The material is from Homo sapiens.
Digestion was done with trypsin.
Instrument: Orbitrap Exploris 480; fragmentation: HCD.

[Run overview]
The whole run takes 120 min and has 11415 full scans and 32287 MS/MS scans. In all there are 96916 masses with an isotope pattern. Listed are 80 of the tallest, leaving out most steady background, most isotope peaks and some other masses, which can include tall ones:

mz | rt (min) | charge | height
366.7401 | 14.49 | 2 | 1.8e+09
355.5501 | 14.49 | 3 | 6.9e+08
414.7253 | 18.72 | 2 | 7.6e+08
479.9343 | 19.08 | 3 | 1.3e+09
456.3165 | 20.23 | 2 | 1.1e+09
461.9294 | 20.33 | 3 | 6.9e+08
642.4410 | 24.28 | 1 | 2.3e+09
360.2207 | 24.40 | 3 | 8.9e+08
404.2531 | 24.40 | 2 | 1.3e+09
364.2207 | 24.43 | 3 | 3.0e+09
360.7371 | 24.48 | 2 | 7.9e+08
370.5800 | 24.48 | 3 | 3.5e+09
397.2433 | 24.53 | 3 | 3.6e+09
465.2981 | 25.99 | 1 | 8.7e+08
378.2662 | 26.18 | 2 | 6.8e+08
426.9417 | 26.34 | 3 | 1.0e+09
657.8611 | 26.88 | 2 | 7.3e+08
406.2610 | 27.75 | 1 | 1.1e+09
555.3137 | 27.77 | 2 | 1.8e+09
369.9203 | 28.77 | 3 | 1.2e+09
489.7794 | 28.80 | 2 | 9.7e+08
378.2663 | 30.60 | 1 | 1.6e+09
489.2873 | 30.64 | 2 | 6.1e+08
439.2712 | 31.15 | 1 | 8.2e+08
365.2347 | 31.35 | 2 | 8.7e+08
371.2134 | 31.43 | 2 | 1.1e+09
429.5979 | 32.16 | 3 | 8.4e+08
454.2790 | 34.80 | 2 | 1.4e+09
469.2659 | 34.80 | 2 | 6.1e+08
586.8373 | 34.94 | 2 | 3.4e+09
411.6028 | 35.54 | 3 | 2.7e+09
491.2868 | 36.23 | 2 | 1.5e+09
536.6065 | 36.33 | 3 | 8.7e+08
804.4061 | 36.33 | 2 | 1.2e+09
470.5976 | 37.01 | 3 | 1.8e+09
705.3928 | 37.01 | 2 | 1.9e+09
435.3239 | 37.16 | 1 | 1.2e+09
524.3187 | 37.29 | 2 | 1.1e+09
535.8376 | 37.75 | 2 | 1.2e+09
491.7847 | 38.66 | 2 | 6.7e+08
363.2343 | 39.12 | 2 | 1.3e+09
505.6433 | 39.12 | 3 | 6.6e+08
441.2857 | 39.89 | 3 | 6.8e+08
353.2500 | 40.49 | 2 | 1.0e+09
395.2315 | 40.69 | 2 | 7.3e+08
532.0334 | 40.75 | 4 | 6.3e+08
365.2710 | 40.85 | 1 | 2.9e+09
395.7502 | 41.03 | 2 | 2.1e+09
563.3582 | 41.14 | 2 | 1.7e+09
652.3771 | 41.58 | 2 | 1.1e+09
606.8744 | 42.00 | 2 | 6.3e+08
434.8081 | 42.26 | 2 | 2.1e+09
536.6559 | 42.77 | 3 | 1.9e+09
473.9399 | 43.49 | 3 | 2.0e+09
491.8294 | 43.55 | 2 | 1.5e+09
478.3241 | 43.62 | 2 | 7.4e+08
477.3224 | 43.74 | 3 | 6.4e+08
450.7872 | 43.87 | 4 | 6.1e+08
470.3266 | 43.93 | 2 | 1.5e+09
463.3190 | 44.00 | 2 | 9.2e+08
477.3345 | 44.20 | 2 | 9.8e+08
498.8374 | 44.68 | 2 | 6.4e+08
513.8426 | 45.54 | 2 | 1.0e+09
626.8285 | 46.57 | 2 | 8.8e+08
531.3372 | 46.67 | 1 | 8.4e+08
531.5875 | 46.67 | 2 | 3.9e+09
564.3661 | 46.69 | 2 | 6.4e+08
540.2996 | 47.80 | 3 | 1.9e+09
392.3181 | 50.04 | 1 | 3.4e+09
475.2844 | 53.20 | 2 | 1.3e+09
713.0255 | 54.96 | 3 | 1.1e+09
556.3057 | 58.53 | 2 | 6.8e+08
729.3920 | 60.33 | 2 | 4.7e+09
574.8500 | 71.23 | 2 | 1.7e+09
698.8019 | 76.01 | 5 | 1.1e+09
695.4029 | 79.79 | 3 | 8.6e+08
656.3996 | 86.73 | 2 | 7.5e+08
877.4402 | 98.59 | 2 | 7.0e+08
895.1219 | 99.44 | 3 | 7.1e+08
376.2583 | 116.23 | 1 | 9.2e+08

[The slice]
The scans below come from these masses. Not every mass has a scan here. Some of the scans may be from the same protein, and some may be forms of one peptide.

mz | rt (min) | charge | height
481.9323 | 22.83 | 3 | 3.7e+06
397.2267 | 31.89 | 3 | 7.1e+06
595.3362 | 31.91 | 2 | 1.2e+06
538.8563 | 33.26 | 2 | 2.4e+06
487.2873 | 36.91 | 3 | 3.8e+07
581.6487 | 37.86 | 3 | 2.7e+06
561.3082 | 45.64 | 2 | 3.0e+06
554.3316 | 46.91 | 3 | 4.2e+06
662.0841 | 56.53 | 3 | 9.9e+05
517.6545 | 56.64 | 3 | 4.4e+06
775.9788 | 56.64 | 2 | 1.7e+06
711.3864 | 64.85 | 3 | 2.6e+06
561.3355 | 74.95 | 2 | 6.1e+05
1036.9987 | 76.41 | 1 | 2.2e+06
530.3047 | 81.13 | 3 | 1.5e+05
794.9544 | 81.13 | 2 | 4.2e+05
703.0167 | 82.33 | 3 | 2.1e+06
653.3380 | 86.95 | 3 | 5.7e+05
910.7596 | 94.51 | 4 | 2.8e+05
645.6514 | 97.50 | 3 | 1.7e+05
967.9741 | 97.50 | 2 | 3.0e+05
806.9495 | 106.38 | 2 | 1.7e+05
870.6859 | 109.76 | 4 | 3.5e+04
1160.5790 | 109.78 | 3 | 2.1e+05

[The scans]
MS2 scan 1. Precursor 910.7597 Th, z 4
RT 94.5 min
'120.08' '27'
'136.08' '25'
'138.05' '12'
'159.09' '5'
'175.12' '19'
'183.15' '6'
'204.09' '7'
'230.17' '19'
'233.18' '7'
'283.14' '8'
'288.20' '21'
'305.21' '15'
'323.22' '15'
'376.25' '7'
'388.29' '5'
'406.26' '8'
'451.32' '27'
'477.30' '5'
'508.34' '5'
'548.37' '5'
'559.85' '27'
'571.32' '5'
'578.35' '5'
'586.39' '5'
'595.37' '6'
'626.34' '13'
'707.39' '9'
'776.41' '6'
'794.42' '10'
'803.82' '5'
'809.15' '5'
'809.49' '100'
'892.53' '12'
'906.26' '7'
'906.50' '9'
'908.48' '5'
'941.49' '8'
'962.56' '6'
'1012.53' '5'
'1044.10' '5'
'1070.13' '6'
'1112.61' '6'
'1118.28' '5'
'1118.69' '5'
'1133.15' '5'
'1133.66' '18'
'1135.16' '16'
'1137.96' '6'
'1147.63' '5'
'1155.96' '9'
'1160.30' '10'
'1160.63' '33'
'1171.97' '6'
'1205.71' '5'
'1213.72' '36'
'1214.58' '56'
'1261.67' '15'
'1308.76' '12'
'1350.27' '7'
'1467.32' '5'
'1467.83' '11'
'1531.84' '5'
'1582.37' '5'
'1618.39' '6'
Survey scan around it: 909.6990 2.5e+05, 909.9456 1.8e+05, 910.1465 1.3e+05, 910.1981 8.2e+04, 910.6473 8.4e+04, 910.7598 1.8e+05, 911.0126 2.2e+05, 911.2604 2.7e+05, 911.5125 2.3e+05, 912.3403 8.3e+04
Interpreted peaks: y1 +R = 175.12, y2 +I = 288.20, y7 = 1118.69, y7²⁺ = 559.85, y14²⁺ = 892.53, y19²⁺ = 1213.72, y19³⁺ = 809.49, y22²⁺ +ASD = 1350.27, y24²⁺ +SF = 1467.32, y25²⁺ +E = 1531.84, y26²⁺ +T = 1582.37, b1 +[+304.2071]-T = 406.26, b2 +A = 477.30, b3 +T = 578.35, b4 +E = 707.39, b5 +S = 794.42, b6 +F = 941.49, b7 +A = 1012.53, b9 +SD = 1214.58, b21²⁺ = 1261.67, b26³⁺ = 1118.28, b27³⁺ +I = 1155.96, b5-H2O = 776.41, precursor-H2O⁴⁺ = 906.26, precursor-NH3⁴⁺ = 906.50, imm F = 120.08, imm Y = 136.08, cleaved tag = 305.21, y24²⁺+i = 1467.83
Putative IDs:
1. [+304.2071]-TATESFASDPILYRPVAVALDTK[+304.2071]GPE[+14.0157]IR (30%)
2. anything else (70%)

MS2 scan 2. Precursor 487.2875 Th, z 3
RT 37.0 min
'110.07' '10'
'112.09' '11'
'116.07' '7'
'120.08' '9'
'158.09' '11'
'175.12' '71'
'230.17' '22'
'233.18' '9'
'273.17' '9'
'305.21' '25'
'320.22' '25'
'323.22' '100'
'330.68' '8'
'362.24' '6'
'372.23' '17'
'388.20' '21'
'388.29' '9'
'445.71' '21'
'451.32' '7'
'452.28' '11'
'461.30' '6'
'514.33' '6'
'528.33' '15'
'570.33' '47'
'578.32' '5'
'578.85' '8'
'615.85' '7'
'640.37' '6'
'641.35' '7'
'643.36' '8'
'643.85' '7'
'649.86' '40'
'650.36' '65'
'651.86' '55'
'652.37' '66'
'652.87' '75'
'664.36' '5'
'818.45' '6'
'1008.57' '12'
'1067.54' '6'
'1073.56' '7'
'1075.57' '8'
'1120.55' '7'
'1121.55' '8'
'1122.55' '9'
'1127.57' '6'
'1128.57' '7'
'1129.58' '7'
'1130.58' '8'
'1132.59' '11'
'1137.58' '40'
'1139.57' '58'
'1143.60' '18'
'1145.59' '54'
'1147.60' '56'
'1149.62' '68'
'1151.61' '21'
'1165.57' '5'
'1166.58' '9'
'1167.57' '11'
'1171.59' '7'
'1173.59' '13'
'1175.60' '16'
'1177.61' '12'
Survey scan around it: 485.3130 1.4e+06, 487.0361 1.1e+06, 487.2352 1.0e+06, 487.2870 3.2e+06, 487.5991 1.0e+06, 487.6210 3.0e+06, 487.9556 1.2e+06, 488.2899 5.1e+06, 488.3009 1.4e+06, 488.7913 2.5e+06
Interpreted peaks: y1 +R = 175.12, y7 = 1008.57, b1 +[+304.2071]-F = 452.28, b5²⁺ = 528.33, b6²⁺ +T = 578.85, y1-NH3 = 158.09, b6-NH3²⁺ = 570.33, imm R-NH3 = 112.09, imm F = 120.08, cleaved tag = 305.21
Putative IDs:
1. [+304.2071]-FGGGK[+304.2071]TER (90%)

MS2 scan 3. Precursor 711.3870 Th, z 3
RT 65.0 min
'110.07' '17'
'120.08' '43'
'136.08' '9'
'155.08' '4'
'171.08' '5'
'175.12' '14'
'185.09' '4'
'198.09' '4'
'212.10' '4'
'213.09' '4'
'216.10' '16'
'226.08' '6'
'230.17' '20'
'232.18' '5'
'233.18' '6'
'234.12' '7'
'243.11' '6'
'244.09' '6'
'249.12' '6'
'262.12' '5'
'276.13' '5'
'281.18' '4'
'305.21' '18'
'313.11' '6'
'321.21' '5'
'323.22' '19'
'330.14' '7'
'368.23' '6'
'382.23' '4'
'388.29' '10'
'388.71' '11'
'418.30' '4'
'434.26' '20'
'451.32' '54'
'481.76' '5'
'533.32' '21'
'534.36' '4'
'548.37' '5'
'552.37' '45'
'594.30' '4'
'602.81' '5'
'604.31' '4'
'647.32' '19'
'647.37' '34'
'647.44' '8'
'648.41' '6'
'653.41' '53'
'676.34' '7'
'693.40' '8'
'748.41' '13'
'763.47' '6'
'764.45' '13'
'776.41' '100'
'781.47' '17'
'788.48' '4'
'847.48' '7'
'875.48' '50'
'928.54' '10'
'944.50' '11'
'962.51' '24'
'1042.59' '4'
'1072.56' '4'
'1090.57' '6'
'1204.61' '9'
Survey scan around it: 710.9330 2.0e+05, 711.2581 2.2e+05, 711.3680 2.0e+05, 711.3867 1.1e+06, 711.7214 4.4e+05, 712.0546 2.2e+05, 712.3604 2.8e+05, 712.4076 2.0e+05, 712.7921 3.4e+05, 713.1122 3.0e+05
Interpreted peaks: y1 +K[+304.2071] = 451.32, y2 +T = 552.37, y3 +T = 653.41, y4 +Q = 781.47, y5 +F = 928.54, y6 +N = 1042.59, b1 +[+304.2071]-E = 434.26, b2 +V = 533.32, b3 +N = 647.37, b4 +E = 776.41, b5 +V = 875.48, b6 +S = 962.51, b7 +Q = 1090.57, b8 +N = 1204.61, y2-H2O = 534.36, y4-H2O = 763.47, y4-NH3 = 764.45, y4-H2O²⁺ = 382.23, b6-H2O = 944.50, b7-H2O = 1072.56, a4 = 748.41, a5 = 847.48, int(SQ-H2O) = 198.09, int(SQ) = 216.10, int(NE-H2O) = 226.08, int(NF-CO) = 234.12, int(QN) = 243.11, int(NE) = 244.09, int(NF) = 262.12, int(FQ) = 276.13, int(SQN) = 330.14, imm F = 120.08, cleaved tag = 305.21
Putative IDs:
1. [+304.2071]-EVNEVSQNFQTTK[+304.2071] (99%)

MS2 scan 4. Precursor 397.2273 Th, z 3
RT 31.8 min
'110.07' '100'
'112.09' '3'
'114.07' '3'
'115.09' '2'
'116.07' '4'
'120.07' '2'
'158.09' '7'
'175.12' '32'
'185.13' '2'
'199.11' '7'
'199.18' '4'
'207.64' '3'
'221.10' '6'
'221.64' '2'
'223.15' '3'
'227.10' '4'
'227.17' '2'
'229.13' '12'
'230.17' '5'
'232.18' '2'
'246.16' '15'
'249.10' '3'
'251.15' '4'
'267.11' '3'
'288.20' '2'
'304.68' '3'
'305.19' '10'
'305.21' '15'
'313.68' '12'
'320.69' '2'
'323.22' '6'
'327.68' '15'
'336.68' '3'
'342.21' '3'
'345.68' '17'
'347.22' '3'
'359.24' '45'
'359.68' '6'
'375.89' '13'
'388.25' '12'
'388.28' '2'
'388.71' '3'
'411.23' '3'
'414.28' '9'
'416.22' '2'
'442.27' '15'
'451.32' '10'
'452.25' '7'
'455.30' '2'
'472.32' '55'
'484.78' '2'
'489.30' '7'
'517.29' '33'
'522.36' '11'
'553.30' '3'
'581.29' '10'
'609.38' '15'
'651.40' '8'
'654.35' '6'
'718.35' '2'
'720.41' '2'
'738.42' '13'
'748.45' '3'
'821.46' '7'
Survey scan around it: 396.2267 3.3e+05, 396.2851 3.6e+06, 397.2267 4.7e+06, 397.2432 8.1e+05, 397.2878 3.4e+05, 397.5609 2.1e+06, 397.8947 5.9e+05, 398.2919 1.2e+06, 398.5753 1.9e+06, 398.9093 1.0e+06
Interpreted peaks: y1 +R = 175.12, y2 +A = 246.16, y3 +I = 359.24, y4 +L = 472.32, y5 +H = 609.38, y5²⁺ = 305.19, y6 +Q[+0.9840] = 738.42, b1 +[+304.2071]-M[+15.9949] = 452.25, b2 +Q[+0.9840] = 581.29, b3 +H = 718.35, b3²⁺ = 359.68, b4²⁺ +L = 416.22, y1-NH3 = 158.09, y2-NH3 = 229.13, y3-NH3 = 342.21, y4-NH3 = 455.30, b2-CH4SO = 517.29, b3-CH4SO = 654.35, a2 = 553.30, precursor-CH4SO³⁺ = 375.89, int(IA) = 185.13, int(LI-CO) = 199.18, int(HL-CO) = 223.15, int(LI) = 227.17, int(HL) = 251.15, int(Q[+0.9840]H) = 267.11, imm H = 110.07, imm R-NH3 = 112.09, cleaved tag = 305.21
Putative IDs:
1. [+304.2071]-M[+15.9949]Q[+0.9840]HLIAR (99%)

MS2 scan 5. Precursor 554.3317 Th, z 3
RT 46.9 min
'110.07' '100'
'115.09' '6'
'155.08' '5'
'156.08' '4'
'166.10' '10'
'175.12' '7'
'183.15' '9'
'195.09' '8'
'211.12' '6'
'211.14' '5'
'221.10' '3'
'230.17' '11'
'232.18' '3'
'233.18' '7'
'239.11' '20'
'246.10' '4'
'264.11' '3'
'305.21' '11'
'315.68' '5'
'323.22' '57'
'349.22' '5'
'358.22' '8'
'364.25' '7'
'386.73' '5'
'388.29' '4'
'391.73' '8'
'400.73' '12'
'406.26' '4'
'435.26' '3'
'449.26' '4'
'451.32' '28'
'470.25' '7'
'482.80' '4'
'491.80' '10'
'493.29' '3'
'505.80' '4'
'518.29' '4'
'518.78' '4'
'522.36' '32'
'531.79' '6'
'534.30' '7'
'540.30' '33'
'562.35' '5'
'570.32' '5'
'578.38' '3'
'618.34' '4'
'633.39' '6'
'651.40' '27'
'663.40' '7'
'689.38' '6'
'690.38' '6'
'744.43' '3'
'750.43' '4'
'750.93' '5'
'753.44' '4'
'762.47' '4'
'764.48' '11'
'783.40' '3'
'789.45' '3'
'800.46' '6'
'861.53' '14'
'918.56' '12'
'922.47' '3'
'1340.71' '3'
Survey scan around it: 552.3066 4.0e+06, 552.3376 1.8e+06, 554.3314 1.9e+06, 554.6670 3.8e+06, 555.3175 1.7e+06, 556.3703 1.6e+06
Interpreted peaks: y1 +K[+304.2071] = 451.32, y2 +A = 522.36, y3 +E = 651.40, y4 +L = 764.48, y5 +P = 861.53, y6 +G = 918.56, b3²⁺ +[+304.2071]-HTS = 315.68, b5 +LG = 800.46, b5²⁺ = 400.73, b6²⁺ +P = 449.26, b7²⁺ +L = 505.80, b8²⁺ +E = 570.32, y3-H2O = 633.39, b5-H2O²⁺ = 391.73, int(GP) = 155.08, int(PL-CO) = 183.15, int(PL) = 211.14, imm H = 110.07, cleaved tag = 305.21
Putative IDs:
1. [+304.2071]-HTSLGPLEAK[+304.2071] (99%)

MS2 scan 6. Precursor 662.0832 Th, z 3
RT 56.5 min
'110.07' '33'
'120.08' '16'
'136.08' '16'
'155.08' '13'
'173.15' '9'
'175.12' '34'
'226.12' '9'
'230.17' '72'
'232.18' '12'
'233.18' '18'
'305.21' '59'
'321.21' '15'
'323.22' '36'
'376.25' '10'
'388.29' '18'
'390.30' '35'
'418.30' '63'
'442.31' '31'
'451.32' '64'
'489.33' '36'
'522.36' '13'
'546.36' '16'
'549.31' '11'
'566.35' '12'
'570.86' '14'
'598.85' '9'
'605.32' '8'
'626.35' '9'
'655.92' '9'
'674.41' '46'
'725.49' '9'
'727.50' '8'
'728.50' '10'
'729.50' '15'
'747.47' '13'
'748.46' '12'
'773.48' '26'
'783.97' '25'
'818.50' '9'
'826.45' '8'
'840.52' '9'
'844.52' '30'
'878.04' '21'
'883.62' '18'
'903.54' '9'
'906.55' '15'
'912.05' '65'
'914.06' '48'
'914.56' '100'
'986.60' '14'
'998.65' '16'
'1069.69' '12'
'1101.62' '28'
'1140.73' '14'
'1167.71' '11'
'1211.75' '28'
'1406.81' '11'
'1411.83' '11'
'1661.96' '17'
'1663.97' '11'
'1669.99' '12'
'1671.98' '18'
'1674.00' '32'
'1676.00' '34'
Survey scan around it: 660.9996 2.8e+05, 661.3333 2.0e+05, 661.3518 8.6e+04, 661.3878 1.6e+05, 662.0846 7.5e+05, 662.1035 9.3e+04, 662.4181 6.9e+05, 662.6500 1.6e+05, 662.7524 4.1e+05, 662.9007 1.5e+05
Interpreted peaks: y1 +K[+304.2071] = 451.32, y2 +K[+304.2071] = 883.62, y2²⁺ = 442.31, y3 +N[+0.9840] = 998.65, y4 +A = 1069.69, y5 +A = 1140.73, y5²⁺ = 570.86, y6 +A = 1211.75, y7²⁺ +V = 655.92, y9²⁺ +GQ = 748.46, y10²⁺ +A = 783.97, b1 +[+304.2071]-I = 418.30, b2 +A = 489.33, b3 +G = 546.36, b4 +Q = 674.41, b5 +V = 773.48, b6 +A = 844.52, b8 +AA = 986.60, b9 +N[+0.9840] = 1101.62, a1 = 390.30, cleaved tag = 305.21
Putative IDs:
1. [+304.2071]-IAGQVAAAN[+0.9840]K[+304.2071]K[+304.2071] (99%)

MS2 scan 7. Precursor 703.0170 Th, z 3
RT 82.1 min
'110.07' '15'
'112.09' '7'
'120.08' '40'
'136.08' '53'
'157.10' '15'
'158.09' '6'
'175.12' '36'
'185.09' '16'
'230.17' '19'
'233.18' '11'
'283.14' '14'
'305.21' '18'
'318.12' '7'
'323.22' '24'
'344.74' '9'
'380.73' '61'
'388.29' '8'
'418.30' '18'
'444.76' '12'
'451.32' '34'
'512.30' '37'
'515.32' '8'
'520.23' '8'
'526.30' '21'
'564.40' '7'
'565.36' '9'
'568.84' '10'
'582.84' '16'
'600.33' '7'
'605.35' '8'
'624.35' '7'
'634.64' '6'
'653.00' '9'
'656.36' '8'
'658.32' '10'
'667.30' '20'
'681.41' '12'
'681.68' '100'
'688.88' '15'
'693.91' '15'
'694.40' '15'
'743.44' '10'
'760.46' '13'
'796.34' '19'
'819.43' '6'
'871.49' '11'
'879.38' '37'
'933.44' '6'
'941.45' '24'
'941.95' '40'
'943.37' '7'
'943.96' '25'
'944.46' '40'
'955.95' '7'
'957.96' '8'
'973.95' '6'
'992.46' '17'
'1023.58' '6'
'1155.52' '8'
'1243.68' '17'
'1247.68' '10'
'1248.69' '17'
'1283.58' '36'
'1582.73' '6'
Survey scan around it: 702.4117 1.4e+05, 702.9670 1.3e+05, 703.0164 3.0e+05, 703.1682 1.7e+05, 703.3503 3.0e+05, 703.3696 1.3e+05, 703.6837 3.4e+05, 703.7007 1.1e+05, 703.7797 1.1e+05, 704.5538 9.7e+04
Interpreted peaks: y1 +R = 175.12, y4 +NAC[+57.0215] = 520.23, y5 +F = 667.30, y6 +E = 796.34, y7 +M[+15.9949] = 943.37, b3²⁺ +[+304.2071]-RAL = 323.22, b4 +D = 760.46, b4²⁺ = 380.73, b5²⁺ +Q = 444.76, b6²⁺ +Y = 526.30, b7²⁺ +L = 582.84, b8²⁺ +M[+15.9949] = 656.36, y1-NH3 = 158.09, y2-NH3 = 318.12, y7-CH4SO = 879.38, y8-CH4SO = 992.46, y9-CH4SO = 1155.52, y10-CH4SO = 1283.58, y13-CH4SO = 1582.73, b2-NH3 = 515.32, b4-NH3 = 743.44, b5-NH3 = 871.49, b13-H2O²⁺ = 957.96, precursor-CH4SO³⁺ = 681.68, imm R-NH3 = 112.09, imm F = 120.08, imm Y = 136.08, cleaved tag = 305.21
Putative IDs:
1. [+304.2071]-RALDQYLM[+15.9949]EFNAC[+57.0215]R (99%)

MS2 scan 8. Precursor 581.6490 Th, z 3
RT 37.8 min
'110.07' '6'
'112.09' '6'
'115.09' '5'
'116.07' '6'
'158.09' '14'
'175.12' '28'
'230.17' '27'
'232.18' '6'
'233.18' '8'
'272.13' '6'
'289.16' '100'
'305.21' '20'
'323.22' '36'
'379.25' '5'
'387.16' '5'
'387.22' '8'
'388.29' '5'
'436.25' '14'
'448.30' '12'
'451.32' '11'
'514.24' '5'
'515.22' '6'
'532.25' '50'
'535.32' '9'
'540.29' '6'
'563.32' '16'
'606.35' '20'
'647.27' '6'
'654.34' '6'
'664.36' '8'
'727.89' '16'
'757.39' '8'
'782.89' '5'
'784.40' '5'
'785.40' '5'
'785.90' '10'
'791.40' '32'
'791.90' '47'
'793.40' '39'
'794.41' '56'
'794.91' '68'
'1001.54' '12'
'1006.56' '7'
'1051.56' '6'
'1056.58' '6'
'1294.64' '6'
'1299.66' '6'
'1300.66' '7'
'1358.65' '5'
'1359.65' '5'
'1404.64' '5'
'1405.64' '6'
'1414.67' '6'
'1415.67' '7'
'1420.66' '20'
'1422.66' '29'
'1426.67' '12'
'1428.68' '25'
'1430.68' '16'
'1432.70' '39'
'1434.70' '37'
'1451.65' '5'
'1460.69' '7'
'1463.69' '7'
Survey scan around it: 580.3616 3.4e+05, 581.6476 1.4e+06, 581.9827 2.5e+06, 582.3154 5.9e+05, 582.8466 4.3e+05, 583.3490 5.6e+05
Interpreted peaks: y1 +R = 175.12, y3 +GG = 289.16, y5 +QD = 532.25, y6 +D = 647.27, y7²⁺ +K[+304.2071] = 540.29, y9²⁺ +VE = 654.34, b1 +[+304.2071]-M = 436.25, b2 +V = 535.32, b3 +E = 664.36, b5²⁺ +K[+304.2071]D = 606.35, b7²⁺ +QD = 727.89, y1-NH3 = 158.09, y3-NH3 = 272.13, y4-NH3 = 387.16, y5-H2O = 514.24, y5-NH3 = 515.22, imm R-NH3 = 112.09, cleaved tag = 305.21
Putative IDs:
1. [+304.2071]-MVEK[+304.2071]DQDGGR (99%)

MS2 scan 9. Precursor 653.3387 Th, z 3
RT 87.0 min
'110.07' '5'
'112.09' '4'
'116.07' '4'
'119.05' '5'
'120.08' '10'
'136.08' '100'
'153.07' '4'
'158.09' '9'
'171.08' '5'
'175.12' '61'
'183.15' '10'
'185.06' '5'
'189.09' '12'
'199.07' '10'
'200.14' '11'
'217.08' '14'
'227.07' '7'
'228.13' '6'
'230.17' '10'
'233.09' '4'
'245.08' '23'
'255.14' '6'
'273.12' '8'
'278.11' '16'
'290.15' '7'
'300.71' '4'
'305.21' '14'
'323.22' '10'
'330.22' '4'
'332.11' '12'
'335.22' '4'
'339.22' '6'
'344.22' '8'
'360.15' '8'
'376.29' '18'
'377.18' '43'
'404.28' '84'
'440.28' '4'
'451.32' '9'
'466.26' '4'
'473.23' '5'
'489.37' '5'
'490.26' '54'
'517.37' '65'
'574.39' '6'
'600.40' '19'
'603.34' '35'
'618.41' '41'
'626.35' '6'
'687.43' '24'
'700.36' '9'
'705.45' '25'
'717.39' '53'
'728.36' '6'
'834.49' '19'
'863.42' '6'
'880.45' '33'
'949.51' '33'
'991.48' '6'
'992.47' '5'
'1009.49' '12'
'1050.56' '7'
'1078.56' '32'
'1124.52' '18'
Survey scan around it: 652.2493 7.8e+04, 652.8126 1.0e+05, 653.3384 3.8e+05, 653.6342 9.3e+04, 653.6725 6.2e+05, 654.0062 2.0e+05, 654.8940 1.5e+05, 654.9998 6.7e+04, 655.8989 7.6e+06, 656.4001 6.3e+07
Interpreted peaks: y1 +R = 175.12, y2 +D = 290.15, y3 +S = 377.18, y4 +L = 490.26, y5 +L = 603.34, y6 +N = 717.39, y7 +Y = 880.45, y8 +E = 1009.49, y9 +D = 1124.52, b1 +[+304.2071]-V = 404.28, b2 +L = 517.37, b3 +T = 618.41, b4 +S = 705.45, b5 +E = 834.49, b6 +D = 949.51, b7 +E = 1078.56, y1-NH3 = 158.09, y2-NH3 = 273.12, y3-NH3 = 360.15, y4-NH3 = 473.23, y6-NH3 = 700.36, y7-NH3 = 863.42, y8-H2O = 991.48, y8-NH3 = 992.47, b3-H2O = 600.40, b4-H2O = 687.43, a1 = 376.29, a2 = 489.37, a7 = 1050.56, int(TS-H2O) = 171.08, int(TS) = 189.09, int(SE-H2O) = 199.07, int(NL-CO) = 200.14, int(SE) = 217.08, int(ED-H2O) = 227.07, int(NL) = 228.13, int(ED) = 245.08, int(YN) = 278.11, int(SED) = 332.11, imm R-NH3 = 112.09, imm Y = 136.08, cleaved tag = 305.21
Putative IDs:
1. [+304.2071]-VLTSEDEYNLLSDR (99%)

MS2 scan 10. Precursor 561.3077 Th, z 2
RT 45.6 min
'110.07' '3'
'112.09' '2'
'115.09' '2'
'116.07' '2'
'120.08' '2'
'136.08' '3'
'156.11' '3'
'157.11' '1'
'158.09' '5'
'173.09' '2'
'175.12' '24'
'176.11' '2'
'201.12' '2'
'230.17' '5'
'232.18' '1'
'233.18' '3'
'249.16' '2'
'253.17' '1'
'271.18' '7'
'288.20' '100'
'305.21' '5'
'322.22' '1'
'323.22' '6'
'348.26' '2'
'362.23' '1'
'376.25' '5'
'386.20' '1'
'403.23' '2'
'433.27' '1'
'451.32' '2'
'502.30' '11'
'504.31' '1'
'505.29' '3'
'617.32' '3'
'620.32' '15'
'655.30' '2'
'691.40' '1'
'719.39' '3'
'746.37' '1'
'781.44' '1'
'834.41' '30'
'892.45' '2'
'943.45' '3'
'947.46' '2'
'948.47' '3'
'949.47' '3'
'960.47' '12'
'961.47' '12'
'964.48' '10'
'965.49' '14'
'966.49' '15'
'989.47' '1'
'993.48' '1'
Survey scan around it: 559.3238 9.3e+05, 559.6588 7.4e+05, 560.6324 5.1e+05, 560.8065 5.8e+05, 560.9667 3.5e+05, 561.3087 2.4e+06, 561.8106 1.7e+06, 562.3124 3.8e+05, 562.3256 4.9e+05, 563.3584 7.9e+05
Interpreted peaks: y1 +R = 175.12, y2 +L = 288.20, y3 +D = 403.23, y4 +V = 502.30, y5 +D = 617.32, y6 +E = 746.37, b1 +[+304.2071]-A = 376.25, b2 +E = 505.29, b3 +D = 620.32, b4 +V = 719.39, b5 +D = 834.41, y1-H2O = 157.11, y1-NH3 = 158.09, y2-NH3 = 271.18, y3-NH3 = 386.20, a1 = 348.26, a4 = 691.40, imm R-NH3 = 112.09, cleaved tag = 305.21
Putative IDs:
1. [+304.2071]-AEDVDLR (99%)

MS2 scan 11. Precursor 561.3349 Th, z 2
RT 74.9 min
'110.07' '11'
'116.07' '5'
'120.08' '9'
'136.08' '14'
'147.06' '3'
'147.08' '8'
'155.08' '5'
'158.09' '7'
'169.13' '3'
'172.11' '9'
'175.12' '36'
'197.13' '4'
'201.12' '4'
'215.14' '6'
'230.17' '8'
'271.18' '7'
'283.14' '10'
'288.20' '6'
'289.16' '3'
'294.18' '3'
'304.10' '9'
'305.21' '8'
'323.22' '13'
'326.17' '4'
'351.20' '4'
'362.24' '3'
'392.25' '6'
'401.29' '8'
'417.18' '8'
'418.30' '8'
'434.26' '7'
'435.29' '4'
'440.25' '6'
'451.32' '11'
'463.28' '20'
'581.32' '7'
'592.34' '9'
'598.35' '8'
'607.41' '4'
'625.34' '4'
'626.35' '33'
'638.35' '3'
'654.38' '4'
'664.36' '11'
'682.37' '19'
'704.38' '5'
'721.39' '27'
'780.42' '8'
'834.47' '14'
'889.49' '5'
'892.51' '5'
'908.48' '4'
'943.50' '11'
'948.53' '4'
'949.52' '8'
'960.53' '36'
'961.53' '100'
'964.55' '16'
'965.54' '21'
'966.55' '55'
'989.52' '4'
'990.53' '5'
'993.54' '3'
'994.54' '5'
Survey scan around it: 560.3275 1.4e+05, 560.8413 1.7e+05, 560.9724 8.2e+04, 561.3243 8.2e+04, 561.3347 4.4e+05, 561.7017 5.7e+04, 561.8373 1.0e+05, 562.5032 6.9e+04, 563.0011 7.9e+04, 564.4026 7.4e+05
Interpreted peaks: none made
Putative IDs: no reliable match

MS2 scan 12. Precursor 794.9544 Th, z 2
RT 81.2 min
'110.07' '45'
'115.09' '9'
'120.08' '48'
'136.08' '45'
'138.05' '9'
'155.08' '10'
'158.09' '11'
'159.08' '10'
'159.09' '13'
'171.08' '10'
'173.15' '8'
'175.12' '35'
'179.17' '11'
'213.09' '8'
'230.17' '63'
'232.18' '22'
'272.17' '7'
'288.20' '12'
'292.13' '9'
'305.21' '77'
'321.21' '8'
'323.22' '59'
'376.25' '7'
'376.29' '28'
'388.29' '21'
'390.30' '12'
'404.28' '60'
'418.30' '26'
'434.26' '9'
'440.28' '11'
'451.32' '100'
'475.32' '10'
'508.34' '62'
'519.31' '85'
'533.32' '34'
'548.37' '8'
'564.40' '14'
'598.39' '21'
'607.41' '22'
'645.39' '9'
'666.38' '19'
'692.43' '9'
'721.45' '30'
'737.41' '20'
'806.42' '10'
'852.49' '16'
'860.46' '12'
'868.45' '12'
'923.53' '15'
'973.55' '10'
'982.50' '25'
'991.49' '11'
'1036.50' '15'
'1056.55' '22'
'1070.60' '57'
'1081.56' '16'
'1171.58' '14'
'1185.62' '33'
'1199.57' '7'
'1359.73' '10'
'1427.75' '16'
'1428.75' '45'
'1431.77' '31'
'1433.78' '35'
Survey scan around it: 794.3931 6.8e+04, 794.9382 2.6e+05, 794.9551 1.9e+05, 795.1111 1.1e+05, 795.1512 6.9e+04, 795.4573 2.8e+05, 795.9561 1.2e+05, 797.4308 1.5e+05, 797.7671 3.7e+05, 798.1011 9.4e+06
Interpreted peaks: y1 +K[+304.2071] = 451.32, y2 +G = 508.34, y3 +V = 607.41, y4 +N = 721.45, y5 +M = 852.49, y6 +A = 923.53, y7 +F = 1070.60, y8 +N[+0.9840] = 1185.62, b1 +[+304.2071]-V = 404.28, b2 +N[+0.9840] = 519.31, b3 +F = 666.38, b4 +A = 737.41, b5 +M = 868.45, b6 +N = 982.50, b7 +V = 1081.56, a1 = 376.29, imm F = 120.08, cleaved tag = 305.21
Putative IDs:
1. [+304.2071]-VN[+0.9840]FAMNVGK[+304.2071] (99%)

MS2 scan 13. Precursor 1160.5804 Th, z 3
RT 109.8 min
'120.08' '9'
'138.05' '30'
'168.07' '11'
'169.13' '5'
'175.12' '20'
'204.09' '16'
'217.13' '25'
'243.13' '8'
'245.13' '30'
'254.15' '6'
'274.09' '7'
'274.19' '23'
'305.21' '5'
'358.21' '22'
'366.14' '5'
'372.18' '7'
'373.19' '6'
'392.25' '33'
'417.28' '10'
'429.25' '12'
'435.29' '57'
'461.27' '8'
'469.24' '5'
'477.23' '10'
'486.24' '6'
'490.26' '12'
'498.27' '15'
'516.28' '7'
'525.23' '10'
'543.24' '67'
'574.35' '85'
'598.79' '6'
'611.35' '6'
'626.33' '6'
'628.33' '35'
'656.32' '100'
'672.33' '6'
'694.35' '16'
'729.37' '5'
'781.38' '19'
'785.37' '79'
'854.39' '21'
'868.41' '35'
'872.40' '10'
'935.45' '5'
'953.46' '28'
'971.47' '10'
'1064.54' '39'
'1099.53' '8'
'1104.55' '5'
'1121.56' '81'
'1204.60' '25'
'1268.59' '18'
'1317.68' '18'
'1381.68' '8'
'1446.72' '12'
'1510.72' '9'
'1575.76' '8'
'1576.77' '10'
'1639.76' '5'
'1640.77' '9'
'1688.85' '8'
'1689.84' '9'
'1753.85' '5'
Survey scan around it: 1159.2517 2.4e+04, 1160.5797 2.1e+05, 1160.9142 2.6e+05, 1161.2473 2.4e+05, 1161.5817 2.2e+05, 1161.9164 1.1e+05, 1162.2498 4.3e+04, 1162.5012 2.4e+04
Interpreted peaks: y1 +R = 175.12, y2 +V = 274.19, y4 +SE = 490.26, y6 +GF = 694.35, y7 +S = 781.38, y8 +S = 868.41, y10 +PV = 1064.54, y11 +G = 1121.56, y12 +M[+15.9949] = 1268.59, y13 +L = 1381.68, y14 +E = 1510.72, y15 +E = 1639.76, b1 +[+304.2071]-S = 392.25, b2 +C[+47.9847] = 543.24, b3 +L = 656.32, b4 +E = 785.37, b5 +S = 872.40, b6 +V = 971.47, b7 +Q = 1099.53, y12-CH4SO = 1204.60, y13-CH4SO = 1317.68, y14-CH4SO = 1446.72, y15-CH4SO = 1575.76, y16-CH4SO = 1688.85, b2-H2O = 525.23, b5-H2O = 854.39, b6-H2O = 953.46, a3 = 628.33, int(PF-CO) = 217.13, int(LE) = 243.13, int(PF) = 245.13, int(GPV) = 254.15, int(PFL) = 358.21, int(LEE) = 372.18, int(QPF) = 373.19, int(PFLA) = 429.25, int(PFLAS) = 516.28, imm F = 120.08, cleaved tag = 305.21, y15-CH4SO+i = 1576.77, y15+i = 1640.77
Putative IDs:
1. [+304.2071]-SC[+47.9847]LESVQPFLASILEELM[+15.9949]GPVSSGFSEVR (90%)

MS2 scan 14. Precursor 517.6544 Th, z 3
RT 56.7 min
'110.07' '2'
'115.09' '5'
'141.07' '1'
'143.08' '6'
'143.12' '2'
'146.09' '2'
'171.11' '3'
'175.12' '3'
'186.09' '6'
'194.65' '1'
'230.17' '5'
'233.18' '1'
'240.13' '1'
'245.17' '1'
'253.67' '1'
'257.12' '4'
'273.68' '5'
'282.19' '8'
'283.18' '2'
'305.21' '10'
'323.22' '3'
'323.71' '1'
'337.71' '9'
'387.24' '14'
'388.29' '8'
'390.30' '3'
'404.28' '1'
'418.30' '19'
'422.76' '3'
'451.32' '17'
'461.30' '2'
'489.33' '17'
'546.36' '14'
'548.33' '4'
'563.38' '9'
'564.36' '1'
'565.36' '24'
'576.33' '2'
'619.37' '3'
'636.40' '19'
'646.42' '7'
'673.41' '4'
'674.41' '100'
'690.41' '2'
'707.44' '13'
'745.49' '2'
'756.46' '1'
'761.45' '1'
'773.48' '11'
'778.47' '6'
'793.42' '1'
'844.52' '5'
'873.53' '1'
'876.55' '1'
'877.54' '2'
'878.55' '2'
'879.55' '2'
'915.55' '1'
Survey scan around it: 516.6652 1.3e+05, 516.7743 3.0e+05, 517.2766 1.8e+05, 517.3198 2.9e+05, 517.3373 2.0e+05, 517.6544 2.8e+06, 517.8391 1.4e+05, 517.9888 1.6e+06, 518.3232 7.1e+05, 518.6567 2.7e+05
Against scan 6, this peptide measures about 433.29 Da lighter. Shared peaks include scan 6's b1, b2, b3, b4, b5, b6 and y1. Moved by the same mass: that scan's y3 to 565.36 (y2 here), y4 to 636.40 (y3 here), y5 to 707.44 (y4 here), y6 to 778.47 (y5 here).
Interpreted peaks: y1 +K[+304.2071] = 451.32, y2 +N = 565.36, y2²⁺ = 283.18, y3 +A = 636.40, y4 +A = 707.44, y5 +A = 778.47, y6 +V = 877.54, b1 +[+304.2071]-I = 418.30, b2 +A = 489.33, b3 +G = 546.36, b4 +Q = 674.41, b5 +V = 773.48, b6 +A = 844.52, b7 +A = 915.55, y2-NH3 = 548.33, y3-NH3 = 619.37, y4-NH3 = 690.41, y5-NH3 = 761.45, b5-NH3 = 756.46, a1 = 390.30, a4 = 646.42, a5 = 745.49, int(AA-CO) = 115.09, int(AA) = 143.08, int(VA-CO) = 143.12, int(VA) = 171.11, int(GQ) = 186.09, int(AGQ) = 257.12, cleaved tag = 305.21, y6+i = 878.55, y6+2i = 879.55
Putative IDs:
1. [+304.2071]-IAGQVAAANK[+304.2071] (99%)

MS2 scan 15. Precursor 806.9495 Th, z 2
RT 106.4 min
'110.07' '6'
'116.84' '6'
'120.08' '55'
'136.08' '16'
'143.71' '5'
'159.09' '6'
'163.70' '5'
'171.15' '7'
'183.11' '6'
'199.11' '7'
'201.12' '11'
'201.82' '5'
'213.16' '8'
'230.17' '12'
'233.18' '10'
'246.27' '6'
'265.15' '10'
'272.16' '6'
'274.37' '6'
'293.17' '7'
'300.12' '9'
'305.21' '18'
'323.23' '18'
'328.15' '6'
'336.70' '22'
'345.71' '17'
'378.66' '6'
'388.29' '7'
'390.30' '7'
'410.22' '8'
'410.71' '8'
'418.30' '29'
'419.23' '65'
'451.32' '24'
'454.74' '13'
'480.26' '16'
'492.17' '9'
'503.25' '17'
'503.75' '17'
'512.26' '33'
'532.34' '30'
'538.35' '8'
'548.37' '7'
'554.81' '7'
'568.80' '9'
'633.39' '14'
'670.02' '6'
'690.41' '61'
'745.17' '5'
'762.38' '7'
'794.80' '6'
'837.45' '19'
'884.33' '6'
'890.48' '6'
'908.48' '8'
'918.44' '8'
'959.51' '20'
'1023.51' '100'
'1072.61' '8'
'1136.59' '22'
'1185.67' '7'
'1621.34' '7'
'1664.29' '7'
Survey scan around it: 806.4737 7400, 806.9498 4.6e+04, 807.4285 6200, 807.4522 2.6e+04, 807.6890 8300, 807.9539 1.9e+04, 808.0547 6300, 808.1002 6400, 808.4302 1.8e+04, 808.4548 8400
Interpreted peaks: y2 +VF = 265.15, b1 +[+304.2071]-I = 418.30, b2 +N = 532.34, b3 +T = 633.39, b4 +G = 690.41, b5 +M[+15.9949] = 837.45, b6 +A = 908.48, b7 +D = 1023.51, b8 +I = 1136.59, b6-H2O = 890.48, b7-CH4SO = 959.51, b9-CH4SO = 1185.67, a1 = 390.30, imm F = 120.08, cleaved tag = 305.21
Putative IDs:
1. [+304.2071]-INTGM[+15.9949]ADILVVF (99%)

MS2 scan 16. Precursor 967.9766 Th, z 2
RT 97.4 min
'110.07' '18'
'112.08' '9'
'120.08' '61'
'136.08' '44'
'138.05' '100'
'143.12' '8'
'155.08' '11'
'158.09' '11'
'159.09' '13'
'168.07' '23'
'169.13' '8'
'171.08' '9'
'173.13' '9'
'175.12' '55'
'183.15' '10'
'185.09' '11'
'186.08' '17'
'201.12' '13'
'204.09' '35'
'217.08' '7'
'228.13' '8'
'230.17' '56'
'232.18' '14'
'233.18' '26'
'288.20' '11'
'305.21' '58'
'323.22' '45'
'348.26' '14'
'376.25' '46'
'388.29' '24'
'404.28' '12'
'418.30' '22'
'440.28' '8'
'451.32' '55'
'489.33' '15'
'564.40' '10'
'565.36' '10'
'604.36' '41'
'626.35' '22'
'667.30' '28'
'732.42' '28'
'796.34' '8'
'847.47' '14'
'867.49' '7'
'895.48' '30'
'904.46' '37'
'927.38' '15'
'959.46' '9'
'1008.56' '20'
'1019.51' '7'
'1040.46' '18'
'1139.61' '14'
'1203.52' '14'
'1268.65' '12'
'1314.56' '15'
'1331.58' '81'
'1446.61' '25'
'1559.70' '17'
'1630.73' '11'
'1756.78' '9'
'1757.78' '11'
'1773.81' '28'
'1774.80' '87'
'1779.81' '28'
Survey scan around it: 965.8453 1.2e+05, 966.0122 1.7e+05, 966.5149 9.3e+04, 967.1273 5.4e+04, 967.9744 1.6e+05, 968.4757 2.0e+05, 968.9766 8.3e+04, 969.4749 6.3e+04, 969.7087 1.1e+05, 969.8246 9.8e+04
Compared with scan 7, the neutral mass is about 172.09 Da lighter. The peaks in common include scan 7's y1, y5 and y6.
Interpreted peaks: y1 +R = 175.12, y5 = 667.30, y6 +E = 796.34, y7 +M = 927.38, y8 +L = 1040.46, y9 +Y = 1203.52, y10 +Q = 1331.58, y11 +D = 1446.61, y12 +L = 1559.70, b1 +[+304.2071]-A = 376.25, b2 +L = 489.33, b3 +D = 604.36, b4 +Q = 732.42, b5 +Y = 895.48, b6 +L = 1008.56, b7 +M = 1139.61, b8 +E = 1268.65, y1-NH3 = 158.09, y10-NH3 = 1314.56, a1 = 348.26, a5 = 867.49, precursor-NH3²⁺ = 959.46, imm F = 120.08, imm Y = 136.08, cleaved tag = 305.21
Putative IDs:
1. [+304.2071]-ALDQYLMEFNAC[+57.0215]R (99%)

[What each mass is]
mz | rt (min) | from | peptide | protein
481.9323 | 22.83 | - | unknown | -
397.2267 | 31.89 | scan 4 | [+304.2071]-M[+15.9949]Q[+0.9840]HLIAR | PKM
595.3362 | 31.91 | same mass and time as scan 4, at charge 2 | [+304.2071]-M[+15.9949]Q[+0.9840]HLIAR | PKM
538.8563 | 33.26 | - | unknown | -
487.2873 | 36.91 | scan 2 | [+304.2071]-FGGGK[+304.2071]TER | C8A
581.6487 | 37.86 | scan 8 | [+304.2071]-MVEK[+304.2071]DQDGGR | RPS19
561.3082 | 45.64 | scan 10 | [+304.2071]-AEDVDLR | PKM
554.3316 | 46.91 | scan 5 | [+304.2071]-HTSLGPLEAK[+304.2071] | C8A
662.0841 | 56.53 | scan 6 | [+304.2071]-IAGQVAAAN[+0.9840]K[+304.2071]K[+304.2071] | RPS19
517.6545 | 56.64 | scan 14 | [+304.2071]-IAGQVAAANK[+304.2071] | RPS19
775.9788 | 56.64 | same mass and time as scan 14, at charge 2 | [+304.2071]-IAGQVAAANK[+304.2071] | RPS19
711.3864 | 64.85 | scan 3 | [+304.2071]-EVNEVSQNFQTTK[+304.2071] | NIBAN1
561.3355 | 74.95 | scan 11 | unknown | -
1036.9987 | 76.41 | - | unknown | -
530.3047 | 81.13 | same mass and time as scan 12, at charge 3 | [+304.2071]-VN[+0.9840]FAMNVGK[+304.2071] | PKM
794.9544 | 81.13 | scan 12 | [+304.2071]-VN[+0.9840]FAMNVGK[+304.2071] | PKM
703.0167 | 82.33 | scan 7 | [+304.2071]-RALDQYLM[+15.9949]EFNAC[+57.0215]R | C8A
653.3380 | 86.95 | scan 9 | [+304.2071]-VLTSEDEYNLLSDR | NIBAN1
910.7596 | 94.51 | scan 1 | [+304.2071]-TATESFASDPILYRPVAVALDTK[+304.2071]GPE[+14.0157]IR (only a guess) | PKM, if the peptide is right
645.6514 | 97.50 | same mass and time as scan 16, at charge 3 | [+304.2071]-ALDQYLMEFNAC[+57.0215]R | C8A
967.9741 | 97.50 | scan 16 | [+304.2071]-ALDQYLMEFNAC[+57.0215]R | C8A
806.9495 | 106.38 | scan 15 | [+304.2071]-INTGM[+15.9949]ADILVVF | MMP12
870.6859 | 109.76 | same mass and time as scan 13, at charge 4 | [+304.2071]-SC[+47.9847]LESVQPFLASILEELM[+15.9949]GPVSSGFSEVR | NIBAN1
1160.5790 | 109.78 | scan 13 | [+304.2071]-SC[+47.9847]LESVQPFLASILEELM[+15.9949]GPVSSGFSEVR | NIBAN1

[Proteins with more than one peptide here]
- Scans 2, 5, 7 and 16: 4 peptides of Complement component C8 alpha chain (C8A, P07357). These scans cover residues 402-409, 470-479 and 485-498 of its 584 residues.
- Scans 3, 9 and 13: 3 peptides of Protein Niban 1 (NIBAN1, Q9BZQ8). These scans cover residues 125-138, 338-366 and 372-384 of its 928 residues.
- Scans 4, 10 and 12: 3 peptides of Pyruvate kinase PKM (PKM, P14618). These scans cover residues 377-383 and 483-498 of its 531 residues. Scan 1 may belong here too.
- Scans 6, 8 and 14: 3 peptides of Small ribosomal subunit protein eS19 (RPS19, P39019). These scans cover residues 112-121 and 134-144 of its 145 residues.